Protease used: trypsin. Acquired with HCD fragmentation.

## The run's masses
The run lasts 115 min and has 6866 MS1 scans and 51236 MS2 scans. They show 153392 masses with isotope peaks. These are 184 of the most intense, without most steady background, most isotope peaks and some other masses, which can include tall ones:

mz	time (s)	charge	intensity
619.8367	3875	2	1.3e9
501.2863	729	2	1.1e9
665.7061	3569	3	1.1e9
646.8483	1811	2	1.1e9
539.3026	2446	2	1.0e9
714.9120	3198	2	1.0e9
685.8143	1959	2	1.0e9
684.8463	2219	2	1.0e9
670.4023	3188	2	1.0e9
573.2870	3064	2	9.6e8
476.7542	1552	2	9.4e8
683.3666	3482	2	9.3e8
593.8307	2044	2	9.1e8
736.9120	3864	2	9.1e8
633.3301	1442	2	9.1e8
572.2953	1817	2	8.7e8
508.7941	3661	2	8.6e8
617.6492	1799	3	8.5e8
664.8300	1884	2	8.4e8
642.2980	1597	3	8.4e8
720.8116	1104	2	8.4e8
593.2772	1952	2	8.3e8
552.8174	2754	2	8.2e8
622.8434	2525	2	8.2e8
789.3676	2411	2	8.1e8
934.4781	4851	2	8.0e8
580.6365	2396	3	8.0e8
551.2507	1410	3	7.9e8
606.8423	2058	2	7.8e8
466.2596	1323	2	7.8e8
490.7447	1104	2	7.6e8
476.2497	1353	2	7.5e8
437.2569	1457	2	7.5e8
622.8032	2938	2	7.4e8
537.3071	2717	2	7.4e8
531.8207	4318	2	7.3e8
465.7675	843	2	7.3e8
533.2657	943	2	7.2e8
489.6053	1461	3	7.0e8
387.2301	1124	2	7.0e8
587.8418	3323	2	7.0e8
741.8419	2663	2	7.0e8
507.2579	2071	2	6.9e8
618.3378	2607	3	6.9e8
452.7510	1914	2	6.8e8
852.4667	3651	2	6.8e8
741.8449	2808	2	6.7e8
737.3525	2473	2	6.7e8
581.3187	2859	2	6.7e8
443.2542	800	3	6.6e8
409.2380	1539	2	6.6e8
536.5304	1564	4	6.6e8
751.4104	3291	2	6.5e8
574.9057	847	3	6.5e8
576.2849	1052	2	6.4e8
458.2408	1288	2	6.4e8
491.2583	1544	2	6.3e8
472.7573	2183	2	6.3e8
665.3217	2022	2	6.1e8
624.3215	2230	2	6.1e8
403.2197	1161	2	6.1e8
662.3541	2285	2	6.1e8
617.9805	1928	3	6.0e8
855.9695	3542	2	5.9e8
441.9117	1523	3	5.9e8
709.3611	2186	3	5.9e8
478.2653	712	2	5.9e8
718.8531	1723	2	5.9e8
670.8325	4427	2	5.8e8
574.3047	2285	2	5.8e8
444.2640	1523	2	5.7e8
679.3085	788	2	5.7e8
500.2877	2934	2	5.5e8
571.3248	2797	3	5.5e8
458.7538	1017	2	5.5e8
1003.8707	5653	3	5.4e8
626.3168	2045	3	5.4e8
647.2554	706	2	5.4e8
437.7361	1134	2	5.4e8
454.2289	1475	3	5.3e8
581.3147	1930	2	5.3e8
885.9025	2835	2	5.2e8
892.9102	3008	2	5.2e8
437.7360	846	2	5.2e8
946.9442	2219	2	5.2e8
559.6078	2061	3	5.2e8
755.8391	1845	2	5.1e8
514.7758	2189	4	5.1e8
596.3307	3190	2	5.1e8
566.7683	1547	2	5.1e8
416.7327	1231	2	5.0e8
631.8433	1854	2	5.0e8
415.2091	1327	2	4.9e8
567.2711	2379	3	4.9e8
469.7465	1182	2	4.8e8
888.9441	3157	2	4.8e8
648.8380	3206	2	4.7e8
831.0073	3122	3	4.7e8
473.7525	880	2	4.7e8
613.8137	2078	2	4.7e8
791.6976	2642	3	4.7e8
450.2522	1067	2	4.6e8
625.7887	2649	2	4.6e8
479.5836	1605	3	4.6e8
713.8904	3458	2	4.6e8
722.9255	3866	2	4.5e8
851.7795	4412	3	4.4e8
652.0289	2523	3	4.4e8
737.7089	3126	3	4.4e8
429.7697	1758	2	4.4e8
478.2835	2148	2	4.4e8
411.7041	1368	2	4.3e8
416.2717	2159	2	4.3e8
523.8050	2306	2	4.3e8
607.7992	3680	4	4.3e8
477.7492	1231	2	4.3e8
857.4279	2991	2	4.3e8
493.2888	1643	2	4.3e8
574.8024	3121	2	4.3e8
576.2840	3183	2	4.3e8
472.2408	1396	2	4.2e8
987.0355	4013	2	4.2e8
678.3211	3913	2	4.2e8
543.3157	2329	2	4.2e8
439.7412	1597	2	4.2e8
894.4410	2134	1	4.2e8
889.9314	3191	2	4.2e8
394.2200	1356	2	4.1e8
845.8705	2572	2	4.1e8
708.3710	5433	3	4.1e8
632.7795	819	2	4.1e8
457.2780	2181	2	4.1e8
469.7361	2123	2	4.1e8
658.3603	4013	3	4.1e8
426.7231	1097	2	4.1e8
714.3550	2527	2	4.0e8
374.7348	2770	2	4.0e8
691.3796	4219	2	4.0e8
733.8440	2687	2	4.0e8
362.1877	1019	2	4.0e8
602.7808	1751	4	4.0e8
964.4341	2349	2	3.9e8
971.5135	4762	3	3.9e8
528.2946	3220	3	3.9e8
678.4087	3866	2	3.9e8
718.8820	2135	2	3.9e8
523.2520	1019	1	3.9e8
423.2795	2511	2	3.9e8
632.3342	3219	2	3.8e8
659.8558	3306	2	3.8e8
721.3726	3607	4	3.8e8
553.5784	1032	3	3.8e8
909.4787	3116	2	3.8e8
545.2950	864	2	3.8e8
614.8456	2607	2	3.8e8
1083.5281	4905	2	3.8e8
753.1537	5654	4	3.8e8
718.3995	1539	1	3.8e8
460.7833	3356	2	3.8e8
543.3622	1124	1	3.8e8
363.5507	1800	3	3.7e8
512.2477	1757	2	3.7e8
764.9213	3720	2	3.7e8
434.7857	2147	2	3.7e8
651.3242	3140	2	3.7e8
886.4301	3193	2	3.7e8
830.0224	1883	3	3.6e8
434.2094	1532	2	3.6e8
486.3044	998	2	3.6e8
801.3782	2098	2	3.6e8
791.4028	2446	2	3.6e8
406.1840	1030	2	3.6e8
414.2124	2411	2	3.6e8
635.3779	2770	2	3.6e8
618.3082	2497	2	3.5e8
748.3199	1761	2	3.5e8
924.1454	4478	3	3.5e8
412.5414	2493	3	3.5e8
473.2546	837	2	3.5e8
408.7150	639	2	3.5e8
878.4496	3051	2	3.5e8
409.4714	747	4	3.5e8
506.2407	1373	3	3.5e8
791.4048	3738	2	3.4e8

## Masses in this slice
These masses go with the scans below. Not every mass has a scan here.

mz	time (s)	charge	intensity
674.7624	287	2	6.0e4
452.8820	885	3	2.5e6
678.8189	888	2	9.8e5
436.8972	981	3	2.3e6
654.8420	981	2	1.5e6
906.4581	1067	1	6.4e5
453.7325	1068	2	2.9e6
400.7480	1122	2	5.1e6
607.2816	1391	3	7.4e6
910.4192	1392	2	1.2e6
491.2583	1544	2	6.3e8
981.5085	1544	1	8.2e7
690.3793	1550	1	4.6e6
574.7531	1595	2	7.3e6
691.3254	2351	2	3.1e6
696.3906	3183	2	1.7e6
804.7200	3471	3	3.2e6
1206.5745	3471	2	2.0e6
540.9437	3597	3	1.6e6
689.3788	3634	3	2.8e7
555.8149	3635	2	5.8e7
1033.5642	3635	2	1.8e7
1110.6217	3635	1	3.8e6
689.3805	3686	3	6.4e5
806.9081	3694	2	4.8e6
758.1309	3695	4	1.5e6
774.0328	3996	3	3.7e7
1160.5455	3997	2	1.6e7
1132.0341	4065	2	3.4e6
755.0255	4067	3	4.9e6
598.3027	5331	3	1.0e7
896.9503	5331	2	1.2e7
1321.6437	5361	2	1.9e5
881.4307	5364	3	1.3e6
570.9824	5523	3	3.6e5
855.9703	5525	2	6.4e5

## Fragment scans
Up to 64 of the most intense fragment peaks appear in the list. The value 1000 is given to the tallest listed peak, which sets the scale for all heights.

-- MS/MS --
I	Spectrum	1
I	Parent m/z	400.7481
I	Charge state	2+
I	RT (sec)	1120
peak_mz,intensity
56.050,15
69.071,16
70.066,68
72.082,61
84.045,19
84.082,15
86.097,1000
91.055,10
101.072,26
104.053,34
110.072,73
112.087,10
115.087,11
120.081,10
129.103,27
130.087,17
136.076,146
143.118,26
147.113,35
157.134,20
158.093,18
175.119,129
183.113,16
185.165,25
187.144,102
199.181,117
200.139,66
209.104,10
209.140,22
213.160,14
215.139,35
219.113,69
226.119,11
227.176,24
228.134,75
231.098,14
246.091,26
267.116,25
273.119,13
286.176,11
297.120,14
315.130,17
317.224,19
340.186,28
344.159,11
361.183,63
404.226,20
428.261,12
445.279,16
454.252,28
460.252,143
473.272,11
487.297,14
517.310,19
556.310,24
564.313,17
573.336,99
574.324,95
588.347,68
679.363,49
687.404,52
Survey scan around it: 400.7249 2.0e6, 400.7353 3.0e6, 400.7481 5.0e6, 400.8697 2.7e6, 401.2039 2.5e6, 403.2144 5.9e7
Ranked matches:
* LLEQGIK - 0.80
Assignments: 84.045 = imm. E-H2O | 84.082 = imm. K-NH3 | 86.097 = imm. L/I | 101.072 = imm. Q | 129.103 = y(1)-H2O | 130.087 = y(1)-NH3 | 147.113 = y(1) | 199.181 = a(2) | 227.176 = b(2) | 297.120 = EQG-H2O internal | 315.130 = EQG internal | 317.224 = y(3) | 445.279 = y(4) | 556.310 = y(5)-H2O | 574.324 = y(5) | 687.404 = y(6)

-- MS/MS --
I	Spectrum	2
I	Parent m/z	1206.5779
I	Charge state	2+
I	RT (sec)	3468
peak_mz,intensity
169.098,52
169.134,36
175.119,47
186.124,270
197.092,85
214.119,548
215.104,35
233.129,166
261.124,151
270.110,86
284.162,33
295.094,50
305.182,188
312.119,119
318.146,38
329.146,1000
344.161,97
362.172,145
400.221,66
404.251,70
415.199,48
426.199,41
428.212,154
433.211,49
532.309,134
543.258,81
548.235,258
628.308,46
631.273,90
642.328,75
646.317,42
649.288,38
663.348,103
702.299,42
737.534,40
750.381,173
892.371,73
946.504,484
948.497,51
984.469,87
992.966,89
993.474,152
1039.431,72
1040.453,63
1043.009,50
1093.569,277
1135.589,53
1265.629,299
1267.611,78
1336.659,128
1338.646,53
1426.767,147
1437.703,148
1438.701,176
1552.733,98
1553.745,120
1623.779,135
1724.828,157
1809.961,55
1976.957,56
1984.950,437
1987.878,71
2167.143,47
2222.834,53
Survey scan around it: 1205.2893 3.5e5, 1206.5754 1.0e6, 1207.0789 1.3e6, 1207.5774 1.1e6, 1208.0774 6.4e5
Ranked matches:
* NVDVPYTADTAGDFPVSMQVSAK - 0.99
Assignments: 186.124 = a(2) | 197.092 = b(2)-NH3 | 214.119 = b(2) | 215.104 = VD internal | 233.129 = PY-CO internal | 261.124 = PY internal | 284.162 = PVS internal | 305.182 = y(3) | 312.119 = b(3)-NH3 | 318.146 = VSM internal | 329.146 = b(3) | 344.161 = PYT-H2O internal | 362.172 = PYT internal | 400.221 = a(4) | 404.251 = y(4) | 415.199 = PVSM internal | 428.212 = b(4) | 433.211 = PYTA internal | 532.309 = y(5) | 543.258 = PVSMQ internal | 548.235 = PYTAD internal | 642.328 = PVSMQV internal | 646.317 = y(6)-NH3 | 649.288 = PYTADT internal | 663.348 = y(6) | 750.381 = y(7) | 946.504 = y(9) | 992.966 = y(19)++ | 993.474 = y(19)++ M+1 | 1093.569 = y(10) | 1265.629 = y(12) | 1336.659 = y(13) | 1437.703 = y(14) | 1438.701 = y(14) M+1 | 1552.733 = y(15) | 1553.745 = y(15) M+1 | 1623.779 = y(16) | 1724.828 = y(17) | 1984.950 = y(19)

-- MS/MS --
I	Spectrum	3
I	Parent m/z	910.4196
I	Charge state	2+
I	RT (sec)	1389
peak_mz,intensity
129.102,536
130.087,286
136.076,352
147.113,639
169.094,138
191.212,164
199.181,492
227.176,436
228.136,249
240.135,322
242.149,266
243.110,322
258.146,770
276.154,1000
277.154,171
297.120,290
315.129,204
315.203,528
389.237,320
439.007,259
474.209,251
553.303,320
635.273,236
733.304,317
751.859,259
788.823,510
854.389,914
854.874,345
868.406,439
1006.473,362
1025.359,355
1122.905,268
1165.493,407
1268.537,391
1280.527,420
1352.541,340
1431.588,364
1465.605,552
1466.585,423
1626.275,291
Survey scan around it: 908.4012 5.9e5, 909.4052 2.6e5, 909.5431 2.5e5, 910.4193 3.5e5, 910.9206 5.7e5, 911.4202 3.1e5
Ranked matches:
* ILQNADC[Carbamidomethyl]HSNDYIEK - 0.99
Assignments: 129.102 = y(1)-H2O | 130.087 = y(1)-NH3 | 136.076 = imm. Y | 147.113 = y(1) | 199.181 = a(2) | 227.176 = b(2) | 242.149 = LQ internal | 243.110 = QN internal | 258.146 = y(2)-H2O | 276.154 = y(2) | 277.154 = YI internal | 389.237 = y(3) | 733.304 = y(12)++ | 788.823 = y(13)-NH3++ | 868.406 = y(7) | 1165.493 = y(9) | 1268.537 = b(11) | 1280.527 = y(10) | 1431.588 = b(12) | 1465.605 = y(12)

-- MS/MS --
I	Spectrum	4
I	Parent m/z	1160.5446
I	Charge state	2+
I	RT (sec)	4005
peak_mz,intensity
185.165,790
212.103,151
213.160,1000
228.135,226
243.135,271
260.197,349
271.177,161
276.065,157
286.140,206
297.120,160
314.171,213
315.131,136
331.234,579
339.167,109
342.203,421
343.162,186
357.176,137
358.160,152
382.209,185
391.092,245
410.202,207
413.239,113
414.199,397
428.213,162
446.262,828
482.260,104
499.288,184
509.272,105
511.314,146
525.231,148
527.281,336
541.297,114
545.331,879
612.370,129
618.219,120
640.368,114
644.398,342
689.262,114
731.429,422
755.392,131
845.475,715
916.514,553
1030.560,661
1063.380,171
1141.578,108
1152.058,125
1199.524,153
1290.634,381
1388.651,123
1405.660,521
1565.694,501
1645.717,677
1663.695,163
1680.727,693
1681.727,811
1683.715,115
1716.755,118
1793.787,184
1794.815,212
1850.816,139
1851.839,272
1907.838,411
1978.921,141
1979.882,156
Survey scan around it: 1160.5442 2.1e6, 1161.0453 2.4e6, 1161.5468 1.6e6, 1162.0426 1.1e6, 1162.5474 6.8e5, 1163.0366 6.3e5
Ranked matches:
* VLEAGGLDC[Carbamidomethyl]DMENANSVVDALK - 0.99
Assignments: 185.165 = a(2) | 213.160 = b(2) | 228.135 = GGL internal | 243.135 = LE internal | 260.197 = y(2) | 276.065 = DC[Carbamidomethyl] internal | 286.140 = GLD internal | 297.120 = ENA-H2O internal | 314.171 = LEA internal | 315.131 = ENA internal | 331.234 = y(3) | 342.203 = b(3) | 343.162 = GGLD internal | 391.092 = DC[Carbamidomethyl]D internal | 413.239 = b(4) | 446.262 = y(4) | 499.288 = a(6) | 509.272 = b(6)-H2O | 527.281 = b(6) | 545.331 = y(5) | 612.370 = a(7) | 640.368 = b(7) | 644.398 = y(6) | 731.429 = y(7) | 755.392 = b(8) | 845.475 = y(8) | 916.514 = y(9) | 1030.560 = y(10) | 1141.578 = y(11)-H2O | 1290.634 = y(12) | 1388.651 = y(13)-NH3 | 1405.660 = y(13) | 1565.694 = y(14) | 1663.695 = y(15)-NH3 | 1680.727 = y(15) | 1681.727 = y(15) M+1 | 1793.787 = y(16) | 1850.816 = y(17) | 1907.838 = y(18)

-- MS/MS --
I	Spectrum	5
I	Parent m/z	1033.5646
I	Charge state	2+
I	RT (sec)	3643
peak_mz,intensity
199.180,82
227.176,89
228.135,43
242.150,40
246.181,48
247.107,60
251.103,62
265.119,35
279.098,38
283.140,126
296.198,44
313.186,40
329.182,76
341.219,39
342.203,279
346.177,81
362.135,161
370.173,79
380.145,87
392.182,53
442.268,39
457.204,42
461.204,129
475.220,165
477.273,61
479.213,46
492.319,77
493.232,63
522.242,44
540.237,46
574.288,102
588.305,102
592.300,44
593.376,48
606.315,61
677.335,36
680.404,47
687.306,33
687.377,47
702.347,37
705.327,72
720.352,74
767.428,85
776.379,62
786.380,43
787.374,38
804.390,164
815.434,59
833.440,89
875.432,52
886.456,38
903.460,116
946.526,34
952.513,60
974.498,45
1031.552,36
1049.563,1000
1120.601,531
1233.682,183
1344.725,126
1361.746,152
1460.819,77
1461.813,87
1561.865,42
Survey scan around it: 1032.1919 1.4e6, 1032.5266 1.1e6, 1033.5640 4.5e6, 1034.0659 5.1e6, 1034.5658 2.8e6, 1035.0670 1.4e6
Ranked matches:
* ILDYTVQLAPGQSSTFVVK - 0.99
Assignments: 199.180 = a(2) | 227.176 = b(2) | 228.135 = VQ internal | 242.150 = QL internal | 246.181 = y(2) | 247.107 = YT-H2O internal | 251.103 = DY-CO internal | 265.119 = YT internal | 279.098 = DY internal | 283.140 = PGQ internal | 313.186 = QLA internal | 329.182 = TVQ internal | 341.219 = VQL internal | 342.203 = b(3) | 362.135 = DYT-H2O internal | 370.173 = PGQS internal | 380.145 = DYT internal | 392.182 = LDY internal | 442.268 = TVQL internal | 457.204 = PGQSS internal | 479.213 = DYTV internal | 492.319 = y(4) | 493.232 = LDYT internal | 588.305 = b(5)-H2O | 606.315 = b(5) | 680.404 = y(6) | 687.377 = b(6)-H2O | 767.428 = y(7) | 815.434 = b(7)-H2O | 833.440 = b(7) | 946.526 = b(8) | 952.513 = y(9) | 1031.552 = y(10)-H2O | 1049.563 = y(10) | 1120.601 = y(11) | 1233.682 = y(12) | 1344.725 = y(13)-NH3 | 1361.746 = y(13) | 1460.819 = y(14) | 1461.813 = y(14) M+1 | 1561.865 = y(15)

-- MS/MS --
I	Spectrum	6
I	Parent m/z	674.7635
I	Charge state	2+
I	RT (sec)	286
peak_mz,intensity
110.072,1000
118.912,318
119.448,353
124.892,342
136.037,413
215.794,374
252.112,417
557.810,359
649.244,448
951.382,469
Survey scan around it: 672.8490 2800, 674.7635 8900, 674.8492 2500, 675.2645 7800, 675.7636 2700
Ranked matches:
* NHGHHGHDDAHD - 0.60
Assignments: 110.072 = imm. H | 252.112 = b(2)

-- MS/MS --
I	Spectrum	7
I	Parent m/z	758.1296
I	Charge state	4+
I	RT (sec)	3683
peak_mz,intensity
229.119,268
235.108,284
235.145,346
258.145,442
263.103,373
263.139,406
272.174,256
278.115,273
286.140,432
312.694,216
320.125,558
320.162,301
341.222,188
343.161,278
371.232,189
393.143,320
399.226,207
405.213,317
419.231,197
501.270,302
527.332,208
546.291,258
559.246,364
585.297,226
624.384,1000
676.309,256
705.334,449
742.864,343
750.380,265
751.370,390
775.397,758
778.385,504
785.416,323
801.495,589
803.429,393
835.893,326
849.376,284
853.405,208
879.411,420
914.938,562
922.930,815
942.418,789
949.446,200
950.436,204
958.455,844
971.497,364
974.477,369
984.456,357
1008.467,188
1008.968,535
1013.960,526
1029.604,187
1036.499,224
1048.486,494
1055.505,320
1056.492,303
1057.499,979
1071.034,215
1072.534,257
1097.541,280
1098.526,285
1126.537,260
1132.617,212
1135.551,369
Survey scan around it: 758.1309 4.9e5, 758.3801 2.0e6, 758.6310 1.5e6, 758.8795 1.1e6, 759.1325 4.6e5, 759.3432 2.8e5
Ranked matches:
* GVYNDLVQAQLLESHDDHEELPPLAAR - 0.90
Assignments: 312.694 = y(6)++ | 320.162 = b(3) | 343.161 = NDL internal | 393.143 = YND internal | 527.332 = y(5) | 624.384 = y(6) | 750.380 = y(13)++ | 914.938 = y(16)++ | 949.446 = b(17)++ | 958.455 = y(25)+++ | 971.497 = y(17)++ | 1008.968 = b(18)-H2O++ | 1071.034 = y(19)++ | 1126.537 = y(20)-NH3++ | 1132.617 = y(10)

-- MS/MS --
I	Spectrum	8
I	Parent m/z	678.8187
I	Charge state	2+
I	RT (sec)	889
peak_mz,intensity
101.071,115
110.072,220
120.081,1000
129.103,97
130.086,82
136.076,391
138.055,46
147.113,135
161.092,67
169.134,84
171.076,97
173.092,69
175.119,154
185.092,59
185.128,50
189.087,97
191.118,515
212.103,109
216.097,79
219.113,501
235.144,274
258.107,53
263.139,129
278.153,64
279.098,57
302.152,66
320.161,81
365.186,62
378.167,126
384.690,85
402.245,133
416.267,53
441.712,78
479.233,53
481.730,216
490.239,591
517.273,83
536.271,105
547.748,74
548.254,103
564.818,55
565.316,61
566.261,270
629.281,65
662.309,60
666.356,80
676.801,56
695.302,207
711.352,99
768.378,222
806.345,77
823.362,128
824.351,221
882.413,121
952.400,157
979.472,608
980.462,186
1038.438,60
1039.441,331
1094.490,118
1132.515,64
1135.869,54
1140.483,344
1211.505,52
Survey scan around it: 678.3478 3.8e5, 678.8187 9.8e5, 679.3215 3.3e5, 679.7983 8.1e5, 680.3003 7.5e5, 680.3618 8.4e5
Ranked matches:
* VYDPNGGHDNLR - 0.99
Assignments: 110.072 = imm. H | 136.076 = imm. Y | 175.119 = y(1) | 235.144 = a(2) | 263.139 = b(2) | 378.167 = b(3) | 384.690 = y(7)++ | 402.245 = y(3) | 441.712 = y(8)++ | 481.730 = y(9)-NH3++ | 490.239 = y(9)++ | 517.273 = y(4) | 547.748 = y(10)++ | 629.281 = y(11)++ | 711.352 = y(6) | 768.378 = y(7) | 882.413 = y(8) | 979.472 = y(9) | 1094.490 = y(10)

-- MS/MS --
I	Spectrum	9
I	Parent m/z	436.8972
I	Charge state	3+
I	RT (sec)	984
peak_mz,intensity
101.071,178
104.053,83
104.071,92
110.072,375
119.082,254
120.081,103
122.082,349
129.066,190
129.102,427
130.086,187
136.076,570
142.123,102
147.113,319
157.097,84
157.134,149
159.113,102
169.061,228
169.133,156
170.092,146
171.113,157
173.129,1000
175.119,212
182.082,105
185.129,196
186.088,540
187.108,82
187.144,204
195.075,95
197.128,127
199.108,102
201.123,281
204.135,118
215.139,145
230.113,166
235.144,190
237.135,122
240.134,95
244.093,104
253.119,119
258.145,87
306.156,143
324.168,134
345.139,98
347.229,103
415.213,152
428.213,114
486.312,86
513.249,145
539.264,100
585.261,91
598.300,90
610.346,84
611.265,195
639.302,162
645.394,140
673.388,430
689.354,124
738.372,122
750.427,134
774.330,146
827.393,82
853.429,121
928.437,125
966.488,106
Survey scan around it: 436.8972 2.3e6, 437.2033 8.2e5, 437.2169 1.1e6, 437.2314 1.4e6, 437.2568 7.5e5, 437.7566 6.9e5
Ranked matches:
* LTQDIVSHHMK - 0.99
Assignments: 101.071 = imm. Q | 104.053 = imm. M | 110.072 = imm. H | 129.102 = y(1)-H2O | 130.086 = y(1)-NH3 | 147.113 = y(1) | 187.144 = a(2) | 197.128 = b(2)-H2O | 215.139 = b(2) | 415.213 = y(3) | 539.264 = y(9)-NH3++ | 598.300 = y(10)++ | 639.302 = y(5) | 738.372 = y(6) | 966.488 = y(8)

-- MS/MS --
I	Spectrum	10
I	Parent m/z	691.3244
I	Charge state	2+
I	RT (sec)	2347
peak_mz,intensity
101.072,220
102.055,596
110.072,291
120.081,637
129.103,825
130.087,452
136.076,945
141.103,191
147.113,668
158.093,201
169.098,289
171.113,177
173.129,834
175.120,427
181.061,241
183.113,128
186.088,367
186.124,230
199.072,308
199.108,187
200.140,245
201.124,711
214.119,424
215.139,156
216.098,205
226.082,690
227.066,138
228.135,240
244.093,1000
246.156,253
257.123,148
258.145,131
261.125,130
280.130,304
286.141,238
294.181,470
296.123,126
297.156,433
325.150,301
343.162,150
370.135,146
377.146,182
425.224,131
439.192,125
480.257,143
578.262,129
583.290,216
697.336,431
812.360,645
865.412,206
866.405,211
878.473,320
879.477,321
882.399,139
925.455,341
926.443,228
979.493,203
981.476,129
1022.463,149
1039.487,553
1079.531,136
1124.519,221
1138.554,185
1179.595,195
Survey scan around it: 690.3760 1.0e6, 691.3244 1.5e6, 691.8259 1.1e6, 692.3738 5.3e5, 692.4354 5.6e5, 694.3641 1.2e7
Ranked matches:
* ENVNLDNGTMFK - 0.99
Assignments: 102.055 = a(1) | 120.081 = imm. F | 129.103 = y(1)-H2O | 130.087 = y(1)-NH3 | 147.113 = y(1) | 216.098 = a(2) | 226.082 = b(2)-H2O | 227.066 = b(2)-NH3 | 244.093 = b(2) | 294.181 = y(2) | 325.150 = b(3)-H2O | 343.162 = b(3) | 425.224 = y(3) | 439.192 = b(4)-H2O | 583.290 = y(5) | 697.336 = y(6) | 812.360 = y(7) | 925.455 = y(8) | 1022.463 = y(9)-NH3 | 1039.487 = y(9) | 1138.554 = y(10)

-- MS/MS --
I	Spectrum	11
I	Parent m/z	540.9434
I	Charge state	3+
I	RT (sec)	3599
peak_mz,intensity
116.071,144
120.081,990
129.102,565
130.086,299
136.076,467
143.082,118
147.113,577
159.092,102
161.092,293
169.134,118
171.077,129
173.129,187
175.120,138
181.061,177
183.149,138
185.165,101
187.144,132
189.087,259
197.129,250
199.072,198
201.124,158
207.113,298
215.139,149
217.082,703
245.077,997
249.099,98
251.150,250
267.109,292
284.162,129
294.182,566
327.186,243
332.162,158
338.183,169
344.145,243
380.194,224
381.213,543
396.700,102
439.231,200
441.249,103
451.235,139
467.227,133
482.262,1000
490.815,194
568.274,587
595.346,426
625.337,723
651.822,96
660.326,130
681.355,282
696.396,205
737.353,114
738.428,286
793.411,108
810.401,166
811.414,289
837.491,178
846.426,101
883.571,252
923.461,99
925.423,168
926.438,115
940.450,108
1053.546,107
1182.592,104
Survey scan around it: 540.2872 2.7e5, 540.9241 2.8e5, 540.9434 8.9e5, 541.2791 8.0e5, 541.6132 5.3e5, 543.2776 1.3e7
Ranked matches:
* TSIHELEDTLTSFK - 0.99
Assignments: 120.081 = imm. F | 129.102 = y(1)-H2O | 130.086 = y(1)-NH3 | 147.113 = y(1) | 161.092 = a(2) | 171.077 = b(2)-H2O | 173.129 = SI-CO internal | 187.144 = TL-CO internal | 189.087 = b(2) | 197.129 = TL-H2O internal | 199.072 = DT-H2O internal | 201.124 = SI internal | 215.139 = TL internal | 217.082 = DT internal | 245.077 = ED internal | 249.099 = HE-H2O internal | 251.150 = IH internal | 267.109 = HE internal | 284.162 = b(3)-H2O | 294.182 = y(2) | 338.183 = SIH internal | 380.194 = IHE internal | 381.213 = y(3) | 396.700 = b(7)-H2O++ | 439.231 = b(4) | 467.227 = SIHE internal | 482.262 = y(4) | 568.274 = b(5) | 595.346 = y(5) | 651.822 = y(11)-NH3++ | 660.326 = y(11)++ | 681.355 = b(6) | 696.396 = y(6) | 793.411 = y(7)-H2O | 810.401 = b(7) | 811.414 = y(7) | 925.423 = b(8) | 1053.546 = y(9) | 1182.592 = y(10)

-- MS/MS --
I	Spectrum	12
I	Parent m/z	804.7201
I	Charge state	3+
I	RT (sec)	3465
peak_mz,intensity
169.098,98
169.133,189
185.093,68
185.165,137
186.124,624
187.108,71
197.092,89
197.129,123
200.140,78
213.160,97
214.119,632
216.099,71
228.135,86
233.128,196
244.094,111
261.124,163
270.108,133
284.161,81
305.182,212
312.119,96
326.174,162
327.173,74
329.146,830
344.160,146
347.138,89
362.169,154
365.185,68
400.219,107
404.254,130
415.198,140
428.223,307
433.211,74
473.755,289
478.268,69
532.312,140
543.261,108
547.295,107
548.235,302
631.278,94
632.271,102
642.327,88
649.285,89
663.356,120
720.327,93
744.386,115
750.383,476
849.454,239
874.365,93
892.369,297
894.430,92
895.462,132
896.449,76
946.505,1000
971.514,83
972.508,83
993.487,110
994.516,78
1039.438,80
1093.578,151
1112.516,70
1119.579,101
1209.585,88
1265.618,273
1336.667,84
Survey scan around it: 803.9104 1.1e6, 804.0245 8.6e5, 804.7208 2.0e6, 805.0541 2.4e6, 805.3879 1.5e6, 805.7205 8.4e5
The same neutral mass as scan 2, at another charge and at about the same time. Recurring here: scan 2's y(4), y(5), y(6), y(7), y(9), y(10), y(12) and y(13).
Ranked matches:
* NVDVPYTADTAGDFPVSMQVSAK - 0.99
Assignments: 169.098 = VS-H2O internal | 169.133 = VP-CO internal | 186.124 = a(2) | 187.108 = VS internal | 197.092 = b(2)-NH3 | 197.129 = VP internal | 200.140 = y(2)-H2O | 214.119 = b(2) | 228.135 = QV internal | 233.128 = PY-CO internal | 244.094 = AGD internal | 261.124 = PY internal | 284.161 = PVS internal | 305.182 = y(3) | 312.119 = b(3)-NH3 | 329.146 = b(3) | 347.138 = SMQ internal | 404.254 = y(4) | 433.211 = PYTA internal | 473.755 = y(9)++ | 532.312 = y(5) | 543.261 = PVSMQ internal | 547.295 = y(10)++ | 548.235 = PYTAD internal | 642.327 = PVSMQV internal | 649.285 = PYTADT internal | 663.356 = y(6) | 750.383 = y(7) | 849.454 = y(8) | 946.505 = y(9) | 1093.578 = y(10) | 1265.618 = y(12) | 1336.667 = y(13)

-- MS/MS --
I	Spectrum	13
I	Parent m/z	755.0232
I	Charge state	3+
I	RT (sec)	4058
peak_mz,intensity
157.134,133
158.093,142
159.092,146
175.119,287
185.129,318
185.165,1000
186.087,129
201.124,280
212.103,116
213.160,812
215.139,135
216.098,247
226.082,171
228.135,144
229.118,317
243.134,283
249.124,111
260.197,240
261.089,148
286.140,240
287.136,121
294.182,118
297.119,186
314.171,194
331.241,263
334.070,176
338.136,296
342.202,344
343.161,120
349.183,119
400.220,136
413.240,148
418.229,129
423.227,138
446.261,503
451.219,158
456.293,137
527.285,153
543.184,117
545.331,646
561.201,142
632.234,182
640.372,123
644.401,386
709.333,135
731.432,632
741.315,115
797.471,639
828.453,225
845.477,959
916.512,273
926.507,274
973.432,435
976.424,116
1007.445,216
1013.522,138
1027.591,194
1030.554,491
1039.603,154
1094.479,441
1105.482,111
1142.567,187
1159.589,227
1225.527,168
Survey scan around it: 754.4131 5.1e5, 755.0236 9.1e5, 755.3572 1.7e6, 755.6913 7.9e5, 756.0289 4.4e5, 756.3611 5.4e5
Compared with scan 4, this peptide measures about 57.03 Da lighter. Recurring here: scan 4's y(2), y(4), y(5), y(6), y(7), y(8), y(9) and y(10).
Ranked matches:
* VLEAGGLDCDMENANSVVDALK - 0.99
Assignments: 157.134 = AL-CO internal | 158.093 = NA-CO internal | 185.129 = AL internal | 185.165 = a(2) | 186.087 = NA internal | 201.124 = LD-CO internal | 213.160 = b(2) | 215.139 = LE-CO internal | 228.135 = GGL internal | 229.118 = LD internal | 243.134 = LE internal | 260.197 = y(2) | 261.089 = ME internal | 286.140 = GLD internal | 314.171 = LEA internal | 334.070 = DCD internal | 342.202 = b(3) | 343.161 = GGLD internal | 400.220 = NSVV internal | 413.240 = b(4) | 446.261 = y(4) | 527.285 = b(6) | 545.331 = y(5) | 640.372 = b(7) | 644.401 = y(6) | 731.432 = y(7) | 828.453 = y(8)-NH3 | 845.477 = y(8) | 916.512 = y(9) | 973.432 = b(10) | 1013.522 = y(10)-NH3 | 1030.554 = y(10) | 1142.567 = y(11)-NH3 | 1159.589 = y(11)

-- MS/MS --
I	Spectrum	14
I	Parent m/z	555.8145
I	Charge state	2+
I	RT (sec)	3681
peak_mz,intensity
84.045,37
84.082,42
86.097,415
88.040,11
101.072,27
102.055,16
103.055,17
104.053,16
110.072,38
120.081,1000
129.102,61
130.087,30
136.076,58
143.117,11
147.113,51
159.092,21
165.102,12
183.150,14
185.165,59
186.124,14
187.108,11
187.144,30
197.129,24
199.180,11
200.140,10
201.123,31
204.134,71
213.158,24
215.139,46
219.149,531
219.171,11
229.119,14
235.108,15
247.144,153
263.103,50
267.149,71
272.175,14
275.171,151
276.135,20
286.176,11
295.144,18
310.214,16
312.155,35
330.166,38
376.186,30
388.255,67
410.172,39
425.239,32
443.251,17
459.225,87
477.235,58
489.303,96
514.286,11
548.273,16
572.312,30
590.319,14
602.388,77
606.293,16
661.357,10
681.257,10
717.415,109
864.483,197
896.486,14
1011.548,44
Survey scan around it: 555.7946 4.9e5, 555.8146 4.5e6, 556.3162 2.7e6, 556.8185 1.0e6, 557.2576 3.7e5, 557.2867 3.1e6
Ranked matches:
* VFFDITIAGK - 0.99
Assignments: 84.082 = imm. K-NH3 | 86.097 = imm. L/I | 88.040 = imm. D | 120.081 = imm. F | 129.102 = y(1)-H2O | 130.087 = y(1)-NH3 | 147.113 = y(1) | 186.124 = y(2)-H2O | 187.108 = y(2)-NH3 | 187.144 = IT-CO internal | 197.129 = IT-H2O internal | 201.123 = DI-CO internal | 204.134 = y(2) | 215.139 = IT internal | 219.149 = a(2) | 229.119 = DI internal | 235.108 = FD-CO internal | 247.144 = b(2) | 263.103 = FD internal | 267.149 = FF-CO internal | 275.171 = y(3) | 286.176 = TIA internal | 295.144 = FF internal | 312.155 = DIT-H2O internal | 330.166 = DIT internal | 376.186 = FDI internal | 388.255 = y(4) | 410.172 = FFD internal | 443.251 = DITI internal | 477.235 = FDIT internal | 489.303 = y(5) | 602.388 = y(6) | 717.415 = y(7) | 864.483 = y(8) | 1011.548 = y(9)

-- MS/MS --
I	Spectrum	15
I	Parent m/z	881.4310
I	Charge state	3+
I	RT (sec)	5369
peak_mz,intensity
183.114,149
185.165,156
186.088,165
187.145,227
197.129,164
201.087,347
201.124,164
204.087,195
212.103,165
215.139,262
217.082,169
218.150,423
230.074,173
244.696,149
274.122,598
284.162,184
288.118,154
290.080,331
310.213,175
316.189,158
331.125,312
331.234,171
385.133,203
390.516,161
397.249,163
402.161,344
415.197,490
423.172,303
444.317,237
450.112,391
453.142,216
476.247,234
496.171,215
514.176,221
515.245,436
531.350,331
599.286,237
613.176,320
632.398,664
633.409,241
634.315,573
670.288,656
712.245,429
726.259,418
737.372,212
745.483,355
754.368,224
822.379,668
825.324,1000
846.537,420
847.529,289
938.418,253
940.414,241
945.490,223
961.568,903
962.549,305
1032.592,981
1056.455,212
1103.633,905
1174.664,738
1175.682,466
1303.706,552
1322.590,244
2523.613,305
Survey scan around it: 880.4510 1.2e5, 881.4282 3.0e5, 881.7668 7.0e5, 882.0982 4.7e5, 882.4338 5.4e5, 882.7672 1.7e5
Ranked matches:
* IC[Carbamidomethyl]EC[Carbamidomethyl]YVLTDNAEAAADTITSLIAK - 0.99
Assignments: 186.088 = NA internal | 187.145 = LT-CO internal | 197.129 = LT-H2O internal | 201.087 = AE internal | 201.124 = y(2)-NH3 | 215.139 = LT internal | 217.082 = TD internal | 218.150 = y(2) | 274.122 = b(2) | 288.118 = ADT internal | 290.080 = C[Carbamidomethyl]E internal | 316.189 = TIT internal | 331.125 = TDN internal | 331.234 = y(3) | 402.161 = TDNA internal | 423.172 = C[Carbamidomethyl]YV internal | 444.317 = y(4) | 450.112 = C[Carbamidomethyl]EC[Carbamidomethyl] internal | 453.142 = EC[Carbamidomethyl]Y internal | 531.350 = y(5) | 613.176 = C[Carbamidomethyl]EC[Carbamidomethyl]Y internal | 632.398 = y(6) | 726.259 = b(5) | 745.483 = y(7) | 825.324 = b(6) | 846.537 = y(8) | 938.418 = b(7) | 961.568 = y(9) | 1032.592 = y(10) | 1103.633 = y(11) | 1174.664 = y(12) | 1303.706 = y(13)

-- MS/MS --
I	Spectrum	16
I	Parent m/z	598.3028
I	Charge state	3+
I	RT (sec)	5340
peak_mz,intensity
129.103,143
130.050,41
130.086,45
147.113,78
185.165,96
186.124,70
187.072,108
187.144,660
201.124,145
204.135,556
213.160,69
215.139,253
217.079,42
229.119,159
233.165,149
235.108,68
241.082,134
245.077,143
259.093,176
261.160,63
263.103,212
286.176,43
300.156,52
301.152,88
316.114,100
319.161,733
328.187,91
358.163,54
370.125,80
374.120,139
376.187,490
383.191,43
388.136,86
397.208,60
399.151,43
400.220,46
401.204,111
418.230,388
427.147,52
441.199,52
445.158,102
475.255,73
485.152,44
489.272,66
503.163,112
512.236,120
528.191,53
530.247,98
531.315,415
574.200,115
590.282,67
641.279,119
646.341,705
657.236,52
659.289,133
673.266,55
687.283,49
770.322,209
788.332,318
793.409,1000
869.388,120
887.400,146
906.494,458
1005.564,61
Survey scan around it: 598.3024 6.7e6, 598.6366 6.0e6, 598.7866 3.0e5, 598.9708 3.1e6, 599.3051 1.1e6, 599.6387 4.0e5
Ranked matches:
* TLADEEEVLFDLVDGK - 0.99
Assignments: 129.103 = y(1)-H2O | 130.086 = y(1)-NH3 | 147.113 = y(1) | 185.165 = VL-CO internal | 186.124 = y(2)-H2O | 187.072 = AD internal | 187.144 = a(2) | 201.124 = EV-CO internal | 204.135 = y(2) | 213.160 = VL internal | 215.139 = b(2) | 229.119 = EV internal | 233.165 = LF-CO internal | 235.108 = FD-CO internal | 241.082 = EE-H2O internal | 245.077 = DE internal | 259.093 = EE internal | 261.160 = LF internal | 263.103 = FD internal | 286.176 = b(3) | 300.156 = LAD internal | 301.152 = y(3)-H2O | 316.114 = ADE internal | 319.161 = y(3) | 328.187 = DLV internal | 358.163 = EEV internal | 370.125 = EEE-H2O internal | 374.120 = DEE internal | 376.187 = LFD internal | 383.191 = b(4)-H2O | 388.136 = EEE internal | 397.208 = y(7)++ | 400.220 = y(4)-H2O | 401.204 = b(4) | 418.230 = y(4) | 445.158 = ADEE internal | 475.255 = VLFD internal | 489.272 = EVLF internal | 503.163 = DEEE internal | 512.236 = b(5)-H2O | 530.247 = b(5) | 531.315 = y(5) | 641.279 = b(6)-H2O | 646.341 = y(6) | 659.289 = b(6) | 770.322 = b(7)-H2O | 788.332 = b(7) | 793.409 = y(7) | 869.388 = b(8)-H2O | 887.400 = b(8) | 906.494 = y(8) | 1005.564 = y(9)

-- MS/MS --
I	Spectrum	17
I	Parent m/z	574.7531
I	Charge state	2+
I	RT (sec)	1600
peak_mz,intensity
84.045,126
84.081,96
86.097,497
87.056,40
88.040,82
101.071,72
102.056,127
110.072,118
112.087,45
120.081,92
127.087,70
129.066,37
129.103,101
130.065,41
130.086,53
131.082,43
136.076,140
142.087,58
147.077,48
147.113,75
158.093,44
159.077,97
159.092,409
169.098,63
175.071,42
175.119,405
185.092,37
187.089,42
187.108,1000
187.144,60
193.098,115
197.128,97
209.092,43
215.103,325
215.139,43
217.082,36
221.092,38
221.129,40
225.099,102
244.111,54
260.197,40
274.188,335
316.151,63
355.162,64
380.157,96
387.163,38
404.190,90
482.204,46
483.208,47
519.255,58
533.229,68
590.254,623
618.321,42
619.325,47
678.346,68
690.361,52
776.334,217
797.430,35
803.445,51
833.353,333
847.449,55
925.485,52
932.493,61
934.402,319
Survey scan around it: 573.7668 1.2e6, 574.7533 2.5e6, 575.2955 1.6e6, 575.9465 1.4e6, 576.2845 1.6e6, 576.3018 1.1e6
Ranked matches:
* DVTGWGENDR - 0.99
Assignments: 84.045 = imm. E-H2O | 87.056 = imm. N | 88.040 = a(1) | 102.056 = imm. E | 112.087 = imm. R-NH3 | 131.082 = TG-CO internal | 158.093 = y(1)-NH3 | 159.077 = TG internal | 159.092 = imm. W | 175.119 = y(1) | 187.108 = a(2) | 215.103 = b(2) | 244.111 = GW internal | 316.151 = b(3) | 355.162 = b(4)-H2O | 380.157 = y(6)-NH3++ | 387.163 = y(3)-NH3 | 404.190 = y(3) | 533.229 = y(4) | 590.254 = y(5) | 776.334 = y(6) | 833.353 = y(7) | 934.402 = y(8)

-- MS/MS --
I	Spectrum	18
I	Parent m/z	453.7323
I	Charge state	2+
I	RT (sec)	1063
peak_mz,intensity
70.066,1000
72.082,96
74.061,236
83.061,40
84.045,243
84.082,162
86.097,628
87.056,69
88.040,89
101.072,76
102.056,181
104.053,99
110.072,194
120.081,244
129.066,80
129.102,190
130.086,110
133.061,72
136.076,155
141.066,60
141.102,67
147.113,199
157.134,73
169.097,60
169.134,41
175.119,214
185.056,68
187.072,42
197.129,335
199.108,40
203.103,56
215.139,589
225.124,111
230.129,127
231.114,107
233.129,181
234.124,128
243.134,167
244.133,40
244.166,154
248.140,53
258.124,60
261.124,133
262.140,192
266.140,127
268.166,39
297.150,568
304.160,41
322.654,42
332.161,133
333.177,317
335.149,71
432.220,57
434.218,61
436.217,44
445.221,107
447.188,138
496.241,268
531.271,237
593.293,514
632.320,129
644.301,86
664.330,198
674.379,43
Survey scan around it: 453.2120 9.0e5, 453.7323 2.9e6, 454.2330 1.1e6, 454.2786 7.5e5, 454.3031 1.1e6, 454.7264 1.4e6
Ranked matches:
* ELAPYADK - 0.99
Assignments: 70.066 = imm. P | 84.045 = imm. E-H2O | 84.082 = imm. K-NH3 | 86.097 = imm. L/I | 88.040 = imm. D | 102.056 = a(1) | 129.102 = y(1)-H2O | 130.086 = y(1)-NH3 | 136.076 = imm. Y | 141.102 = AP-CO internal | 147.113 = y(1) | 169.097 = AP internal | 187.072 = AD internal | 215.139 = a(2) | 225.124 = b(2)-H2O | 233.129 = PY-CO internal | 243.134 = b(2) | 261.124 = PY internal | 262.140 = y(2) | 297.150 = y(5)++ | 332.161 = APY internal | 333.177 = y(3) | 445.221 = parent-NH3++ | 447.188 = PYAD internal | 496.241 = y(4) | 593.293 = y(5) | 664.330 = y(6)

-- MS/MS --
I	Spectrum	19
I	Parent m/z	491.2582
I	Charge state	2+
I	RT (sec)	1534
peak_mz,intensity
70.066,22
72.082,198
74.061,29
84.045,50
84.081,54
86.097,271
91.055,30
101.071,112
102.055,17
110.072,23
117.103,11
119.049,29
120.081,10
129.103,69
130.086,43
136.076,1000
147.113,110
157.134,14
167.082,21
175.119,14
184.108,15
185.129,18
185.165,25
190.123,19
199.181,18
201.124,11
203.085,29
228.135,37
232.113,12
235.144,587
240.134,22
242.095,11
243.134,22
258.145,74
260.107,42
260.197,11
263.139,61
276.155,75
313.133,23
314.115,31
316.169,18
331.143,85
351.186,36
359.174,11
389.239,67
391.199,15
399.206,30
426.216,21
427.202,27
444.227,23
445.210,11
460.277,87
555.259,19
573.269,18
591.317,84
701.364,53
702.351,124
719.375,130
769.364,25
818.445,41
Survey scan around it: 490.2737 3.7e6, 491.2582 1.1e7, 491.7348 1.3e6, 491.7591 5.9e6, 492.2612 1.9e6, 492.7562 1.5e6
Ranked matches:
* YVQMALEK - 0.99
Assignments: 72.082 = imm. V | 84.045 = imm. E-H2O | 84.081 = imm. K-NH3 | 86.097 = imm. L/I | 101.071 = imm. Q | 102.055 = imm. E | 129.103 = y(1)-H2O | 130.086 = y(1)-NH3 | 136.076 = imm. Y | 147.113 = y(1) | 157.134 = AL-CO internal | 185.129 = AL internal | 203.085 = MA internal | 228.135 = VQ internal | 232.113 = QM-CO internal | 235.144 = a(2) | 243.134 = LE internal | 258.145 = y(2)-H2O | 260.107 = QM internal | 263.139 = b(2) | 276.155 = y(2) | 316.169 = MAL internal | 331.143 = QMA internal | 351.186 = y(6)-H2O++ | 359.174 = VQM internal | 389.239 = y(3) | 391.199 = b(3) | 444.227 = QMAL internal | 445.210 = MALE internal | 460.277 = y(4) | 591.317 = y(5) | 701.364 = y(6)-H2O | 702.351 = y(6)-NH3 | 719.375 = y(6) | 818.445 = y(7)

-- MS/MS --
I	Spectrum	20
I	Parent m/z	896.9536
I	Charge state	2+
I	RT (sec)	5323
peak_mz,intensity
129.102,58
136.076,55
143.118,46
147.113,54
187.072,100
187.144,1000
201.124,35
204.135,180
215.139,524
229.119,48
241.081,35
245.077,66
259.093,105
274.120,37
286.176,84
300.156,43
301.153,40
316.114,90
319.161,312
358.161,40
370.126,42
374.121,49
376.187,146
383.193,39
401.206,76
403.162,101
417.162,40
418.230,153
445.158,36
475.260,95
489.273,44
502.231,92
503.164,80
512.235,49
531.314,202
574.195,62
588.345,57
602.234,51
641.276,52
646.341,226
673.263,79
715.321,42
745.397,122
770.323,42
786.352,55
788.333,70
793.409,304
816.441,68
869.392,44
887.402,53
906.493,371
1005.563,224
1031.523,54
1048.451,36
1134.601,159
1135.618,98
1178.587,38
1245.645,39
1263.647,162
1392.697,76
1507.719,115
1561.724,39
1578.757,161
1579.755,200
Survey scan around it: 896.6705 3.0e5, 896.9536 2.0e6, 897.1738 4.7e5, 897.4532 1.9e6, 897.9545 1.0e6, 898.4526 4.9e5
The same neutral mass as scan 16, in a different charge state and at about the same time. The peaks in common include scan 16's y(2), y(3), y(4), y(5), y(6), y(7), y(8) and y(9).
Ranked matches:
* TLADEEEVLFDLVDGK - 0.90
Assignments: 129.102 = y(1)-H2O | 147.113 = y(1) | 187.072 = AD internal | 187.144 = a(2) | 201.124 = EV-CO internal | 204.135 = y(2) | 215.139 = b(2) | 229.119 = EV internal | 241.081 = EE-H2O internal | 245.077 = DE internal | 259.093 = EE internal | 286.176 = b(3) | 300.156 = LAD internal | 301.153 = y(3)-H2O | 316.114 = ADE internal | 319.161 = y(3) | 358.161 = EEV internal | 374.121 = DEE internal | 376.187 = LFD internal | 383.193 = b(4)-H2O | 401.206 = b(4) | 418.230 = y(4) | 445.158 = ADEE internal | 475.260 = VLFD internal | 489.273 = EVLF internal | 503.164 = DEEE internal | 512.235 = b(5)-H2O | 531.314 = y(5) | 641.276 = b(6)-H2O | 646.341 = y(6) | 770.323 = b(7)-H2O | 788.333 = b(7) | 793.409 = y(7) | 869.392 = b(8)-H2O | 887.402 = b(8) | 906.493 = y(8) | 1005.563 = y(9) | 1134.601 = y(10) | 1245.645 = y(11)-H2O | 1263.647 = y(11) | 1392.697 = y(12) | 1507.719 = y(13) | 1561.724 = y(14)-NH3 | 1578.757 = y(14) | 1579.755 = y(14) M+1

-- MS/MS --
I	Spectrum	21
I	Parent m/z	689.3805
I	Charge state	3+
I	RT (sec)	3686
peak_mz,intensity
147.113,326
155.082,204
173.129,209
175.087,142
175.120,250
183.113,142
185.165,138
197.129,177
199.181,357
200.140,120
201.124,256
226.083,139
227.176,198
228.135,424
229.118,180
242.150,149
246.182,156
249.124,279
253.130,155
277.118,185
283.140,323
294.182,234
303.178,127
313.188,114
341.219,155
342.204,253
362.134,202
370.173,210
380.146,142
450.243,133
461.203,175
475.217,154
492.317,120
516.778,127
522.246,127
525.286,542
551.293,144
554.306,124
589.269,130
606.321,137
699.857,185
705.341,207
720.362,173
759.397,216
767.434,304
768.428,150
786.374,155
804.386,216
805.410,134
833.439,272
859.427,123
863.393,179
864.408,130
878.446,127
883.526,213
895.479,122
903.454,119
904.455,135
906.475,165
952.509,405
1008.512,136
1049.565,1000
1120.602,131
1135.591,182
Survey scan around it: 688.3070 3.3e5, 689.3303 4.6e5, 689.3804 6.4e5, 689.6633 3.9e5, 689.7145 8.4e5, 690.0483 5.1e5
The same neutral mass as scan 5, in a different charge state. Recurring here: that scan's b(5), b(7), y(2), y(4), y(7), y(9), y(10) and y(11).
Ranked matches:
* ILDYTVQLAPGQSSTFVVK - 0.99
Assignments: 147.113 = y(1) | 173.129 = y(3)++ | 199.181 = a(2) | 227.176 = b(2) | 246.182 = y(2) | 283.140 = PGQ internal | 313.188 = QLA internal | 341.219 = VQL internal | 342.204 = b(3) | 362.134 = DYT-H2O internal | 370.173 = PGQS internal | 380.146 = DYT internal | 492.317 = y(4) | 516.778 = y(10)-NH3++ | 525.286 = y(10)++ | 606.321 = b(5) | 767.434 = y(7) | 833.439 = b(7) | 895.479 = y(8) | 952.509 = y(9) | 1049.565 = y(10) | 1120.602 = y(11)

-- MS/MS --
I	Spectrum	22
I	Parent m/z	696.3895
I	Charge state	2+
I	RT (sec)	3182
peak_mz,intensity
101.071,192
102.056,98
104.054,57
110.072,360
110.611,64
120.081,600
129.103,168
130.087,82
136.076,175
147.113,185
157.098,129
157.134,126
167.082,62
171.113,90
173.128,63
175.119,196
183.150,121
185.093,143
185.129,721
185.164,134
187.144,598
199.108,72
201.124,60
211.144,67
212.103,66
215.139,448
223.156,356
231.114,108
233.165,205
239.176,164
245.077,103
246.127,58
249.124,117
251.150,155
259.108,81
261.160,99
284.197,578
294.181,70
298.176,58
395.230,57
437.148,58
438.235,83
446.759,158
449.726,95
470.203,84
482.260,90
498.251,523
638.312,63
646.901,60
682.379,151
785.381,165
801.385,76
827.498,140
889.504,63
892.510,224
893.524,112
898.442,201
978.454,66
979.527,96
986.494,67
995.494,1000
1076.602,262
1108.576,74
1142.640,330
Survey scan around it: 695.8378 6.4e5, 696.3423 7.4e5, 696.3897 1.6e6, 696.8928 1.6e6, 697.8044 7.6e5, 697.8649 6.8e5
Ranked matches:
* TLTPSPISLSTFK - 0.90
Assignments: 120.081 = imm. F | 129.103 = y(1)-H2O | 130.087 = y(1)-NH3 | 147.113 = y(1) | 187.144 = a(2) | 215.139 = b(2) | 294.181 = y(2) | 298.176 = b(3)-H2O | 395.230 = y(3) | 446.759 = y(8)++ | 482.260 = y(4) | 682.379 = y(6) | 892.510 = y(8) | 1076.602 = y(10)
Probable co-eluting peptide: LAVIPPSAFYSAR (2+, m/z 696.39): 175.119 = y(1) | 185.129 = b(2) | 284.197 = b(3) | 801.385 = y(7) | 898.442 = y(8) | 995.494 = y(9) | 1108.576 = y(10)

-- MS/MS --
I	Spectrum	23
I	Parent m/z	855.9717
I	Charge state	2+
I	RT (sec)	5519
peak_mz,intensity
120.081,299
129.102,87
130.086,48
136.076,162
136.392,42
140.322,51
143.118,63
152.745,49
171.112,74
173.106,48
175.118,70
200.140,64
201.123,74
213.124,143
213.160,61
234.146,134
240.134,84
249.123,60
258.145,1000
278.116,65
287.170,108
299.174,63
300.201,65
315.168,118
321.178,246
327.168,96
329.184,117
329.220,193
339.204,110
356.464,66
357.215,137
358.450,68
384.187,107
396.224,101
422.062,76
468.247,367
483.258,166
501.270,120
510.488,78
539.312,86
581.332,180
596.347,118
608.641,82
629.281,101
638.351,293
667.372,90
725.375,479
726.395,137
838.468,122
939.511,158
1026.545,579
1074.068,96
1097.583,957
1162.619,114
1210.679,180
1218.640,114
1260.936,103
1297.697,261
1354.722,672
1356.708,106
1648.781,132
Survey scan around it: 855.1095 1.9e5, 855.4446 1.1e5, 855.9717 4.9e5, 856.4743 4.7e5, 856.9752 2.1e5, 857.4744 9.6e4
Ranked matches:
* SGLVGSIASTISGLFSSK - 0.99
Assignments: 120.081 = imm. F | 129.102 = y(1)-H2O | 130.086 = y(1)-NH3 | 143.118 = GL-CO internal | 171.112 = GL internal | 201.123 = SI internal | 213.160 = LV internal | 234.146 = y(2) | 240.134 = b(3)-H2O | 258.145 = b(3) | 321.178 = y(3) | 329.184 = GSIA internal | 329.220 = a(4) | 339.204 = b(4)-H2O | 357.215 = b(4) | 396.224 = b(5)-H2O | 468.247 = y(4) | 483.258 = b(6)-H2O | 501.270 = b(6) | 581.332 = y(5) | 596.347 = b(7)-H2O | 638.351 = y(6) | 667.372 = b(8)-H2O | 725.375 = y(7) | 838.468 = y(8) | 939.511 = y(9) | 1026.545 = y(10) | 1097.583 = y(11) | 1210.679 = y(12) | 1297.697 = y(13) | 1354.722 = y(14)

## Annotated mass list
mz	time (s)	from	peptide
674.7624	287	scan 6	NHGHHGHDDAHD (uncertain)
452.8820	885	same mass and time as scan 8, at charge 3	VYDPNGGHDNLR
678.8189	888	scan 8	VYDPNGGHDNLR
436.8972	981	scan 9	LTQDIVSHHMK
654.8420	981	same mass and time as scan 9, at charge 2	LTQDIVSHHMK
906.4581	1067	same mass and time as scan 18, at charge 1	ELAPYADK
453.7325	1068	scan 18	ELAPYADK
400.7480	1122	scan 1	LLEQGIK (uncertain)
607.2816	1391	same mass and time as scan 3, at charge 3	ILQNADC[Carbamidomethyl]HSNDYIEK
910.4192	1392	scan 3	ILQNADC[Carbamidomethyl]HSNDYIEK
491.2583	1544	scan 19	YVQMALEK
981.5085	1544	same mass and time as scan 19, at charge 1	YVQMALEK
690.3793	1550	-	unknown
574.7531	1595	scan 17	DVTGWGENDR
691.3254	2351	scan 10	ENVNLDNGTMFK
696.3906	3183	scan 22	TLTPSPISLSTFK
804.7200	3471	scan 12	NVDVPYTADTAGDFPVSMQVSAK
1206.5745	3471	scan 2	NVDVPYTADTAGDFPVSMQVSAK
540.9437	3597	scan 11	TSIHELEDTLTSFK
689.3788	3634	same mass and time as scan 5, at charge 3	ILDYTVQLAPGQSSTFVVK
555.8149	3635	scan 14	VFFDITIAGK
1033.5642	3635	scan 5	ILDYTVQLAPGQSSTFVVK
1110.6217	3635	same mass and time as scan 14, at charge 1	VFFDITIAGK
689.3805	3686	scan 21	ILDYTVQLAPGQSSTFVVK
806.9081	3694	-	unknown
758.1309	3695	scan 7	GVYNDLVQAQLLESHDDHEELPPLAAR
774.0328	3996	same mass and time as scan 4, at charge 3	VLEAGGLDC[Carbamidomethyl]DMENANSVVDALK
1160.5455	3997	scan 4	VLEAGGLDC[Carbamidomethyl]DMENANSVVDALK
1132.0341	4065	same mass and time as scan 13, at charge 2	VLEAGGLDCDMENANSVVDALK
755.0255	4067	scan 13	VLEAGGLDCDMENANSVVDALK
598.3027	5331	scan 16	TLADEEEVLFDLVDGK
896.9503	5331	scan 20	TLADEEEVLFDLVDGK
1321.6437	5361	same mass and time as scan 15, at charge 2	IC[Carbamidomethyl]EC[Carbamidomethyl]YVLTDNAEAAADTITSLIAK
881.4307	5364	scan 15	IC[Carbamidomethyl]EC[Carbamidomethyl]YVLTDNAEAAADTITSLIAK
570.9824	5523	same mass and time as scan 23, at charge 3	SGLVGSIASTISGLFSSK
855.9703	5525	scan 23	SGLVGSIASTISGLFSSK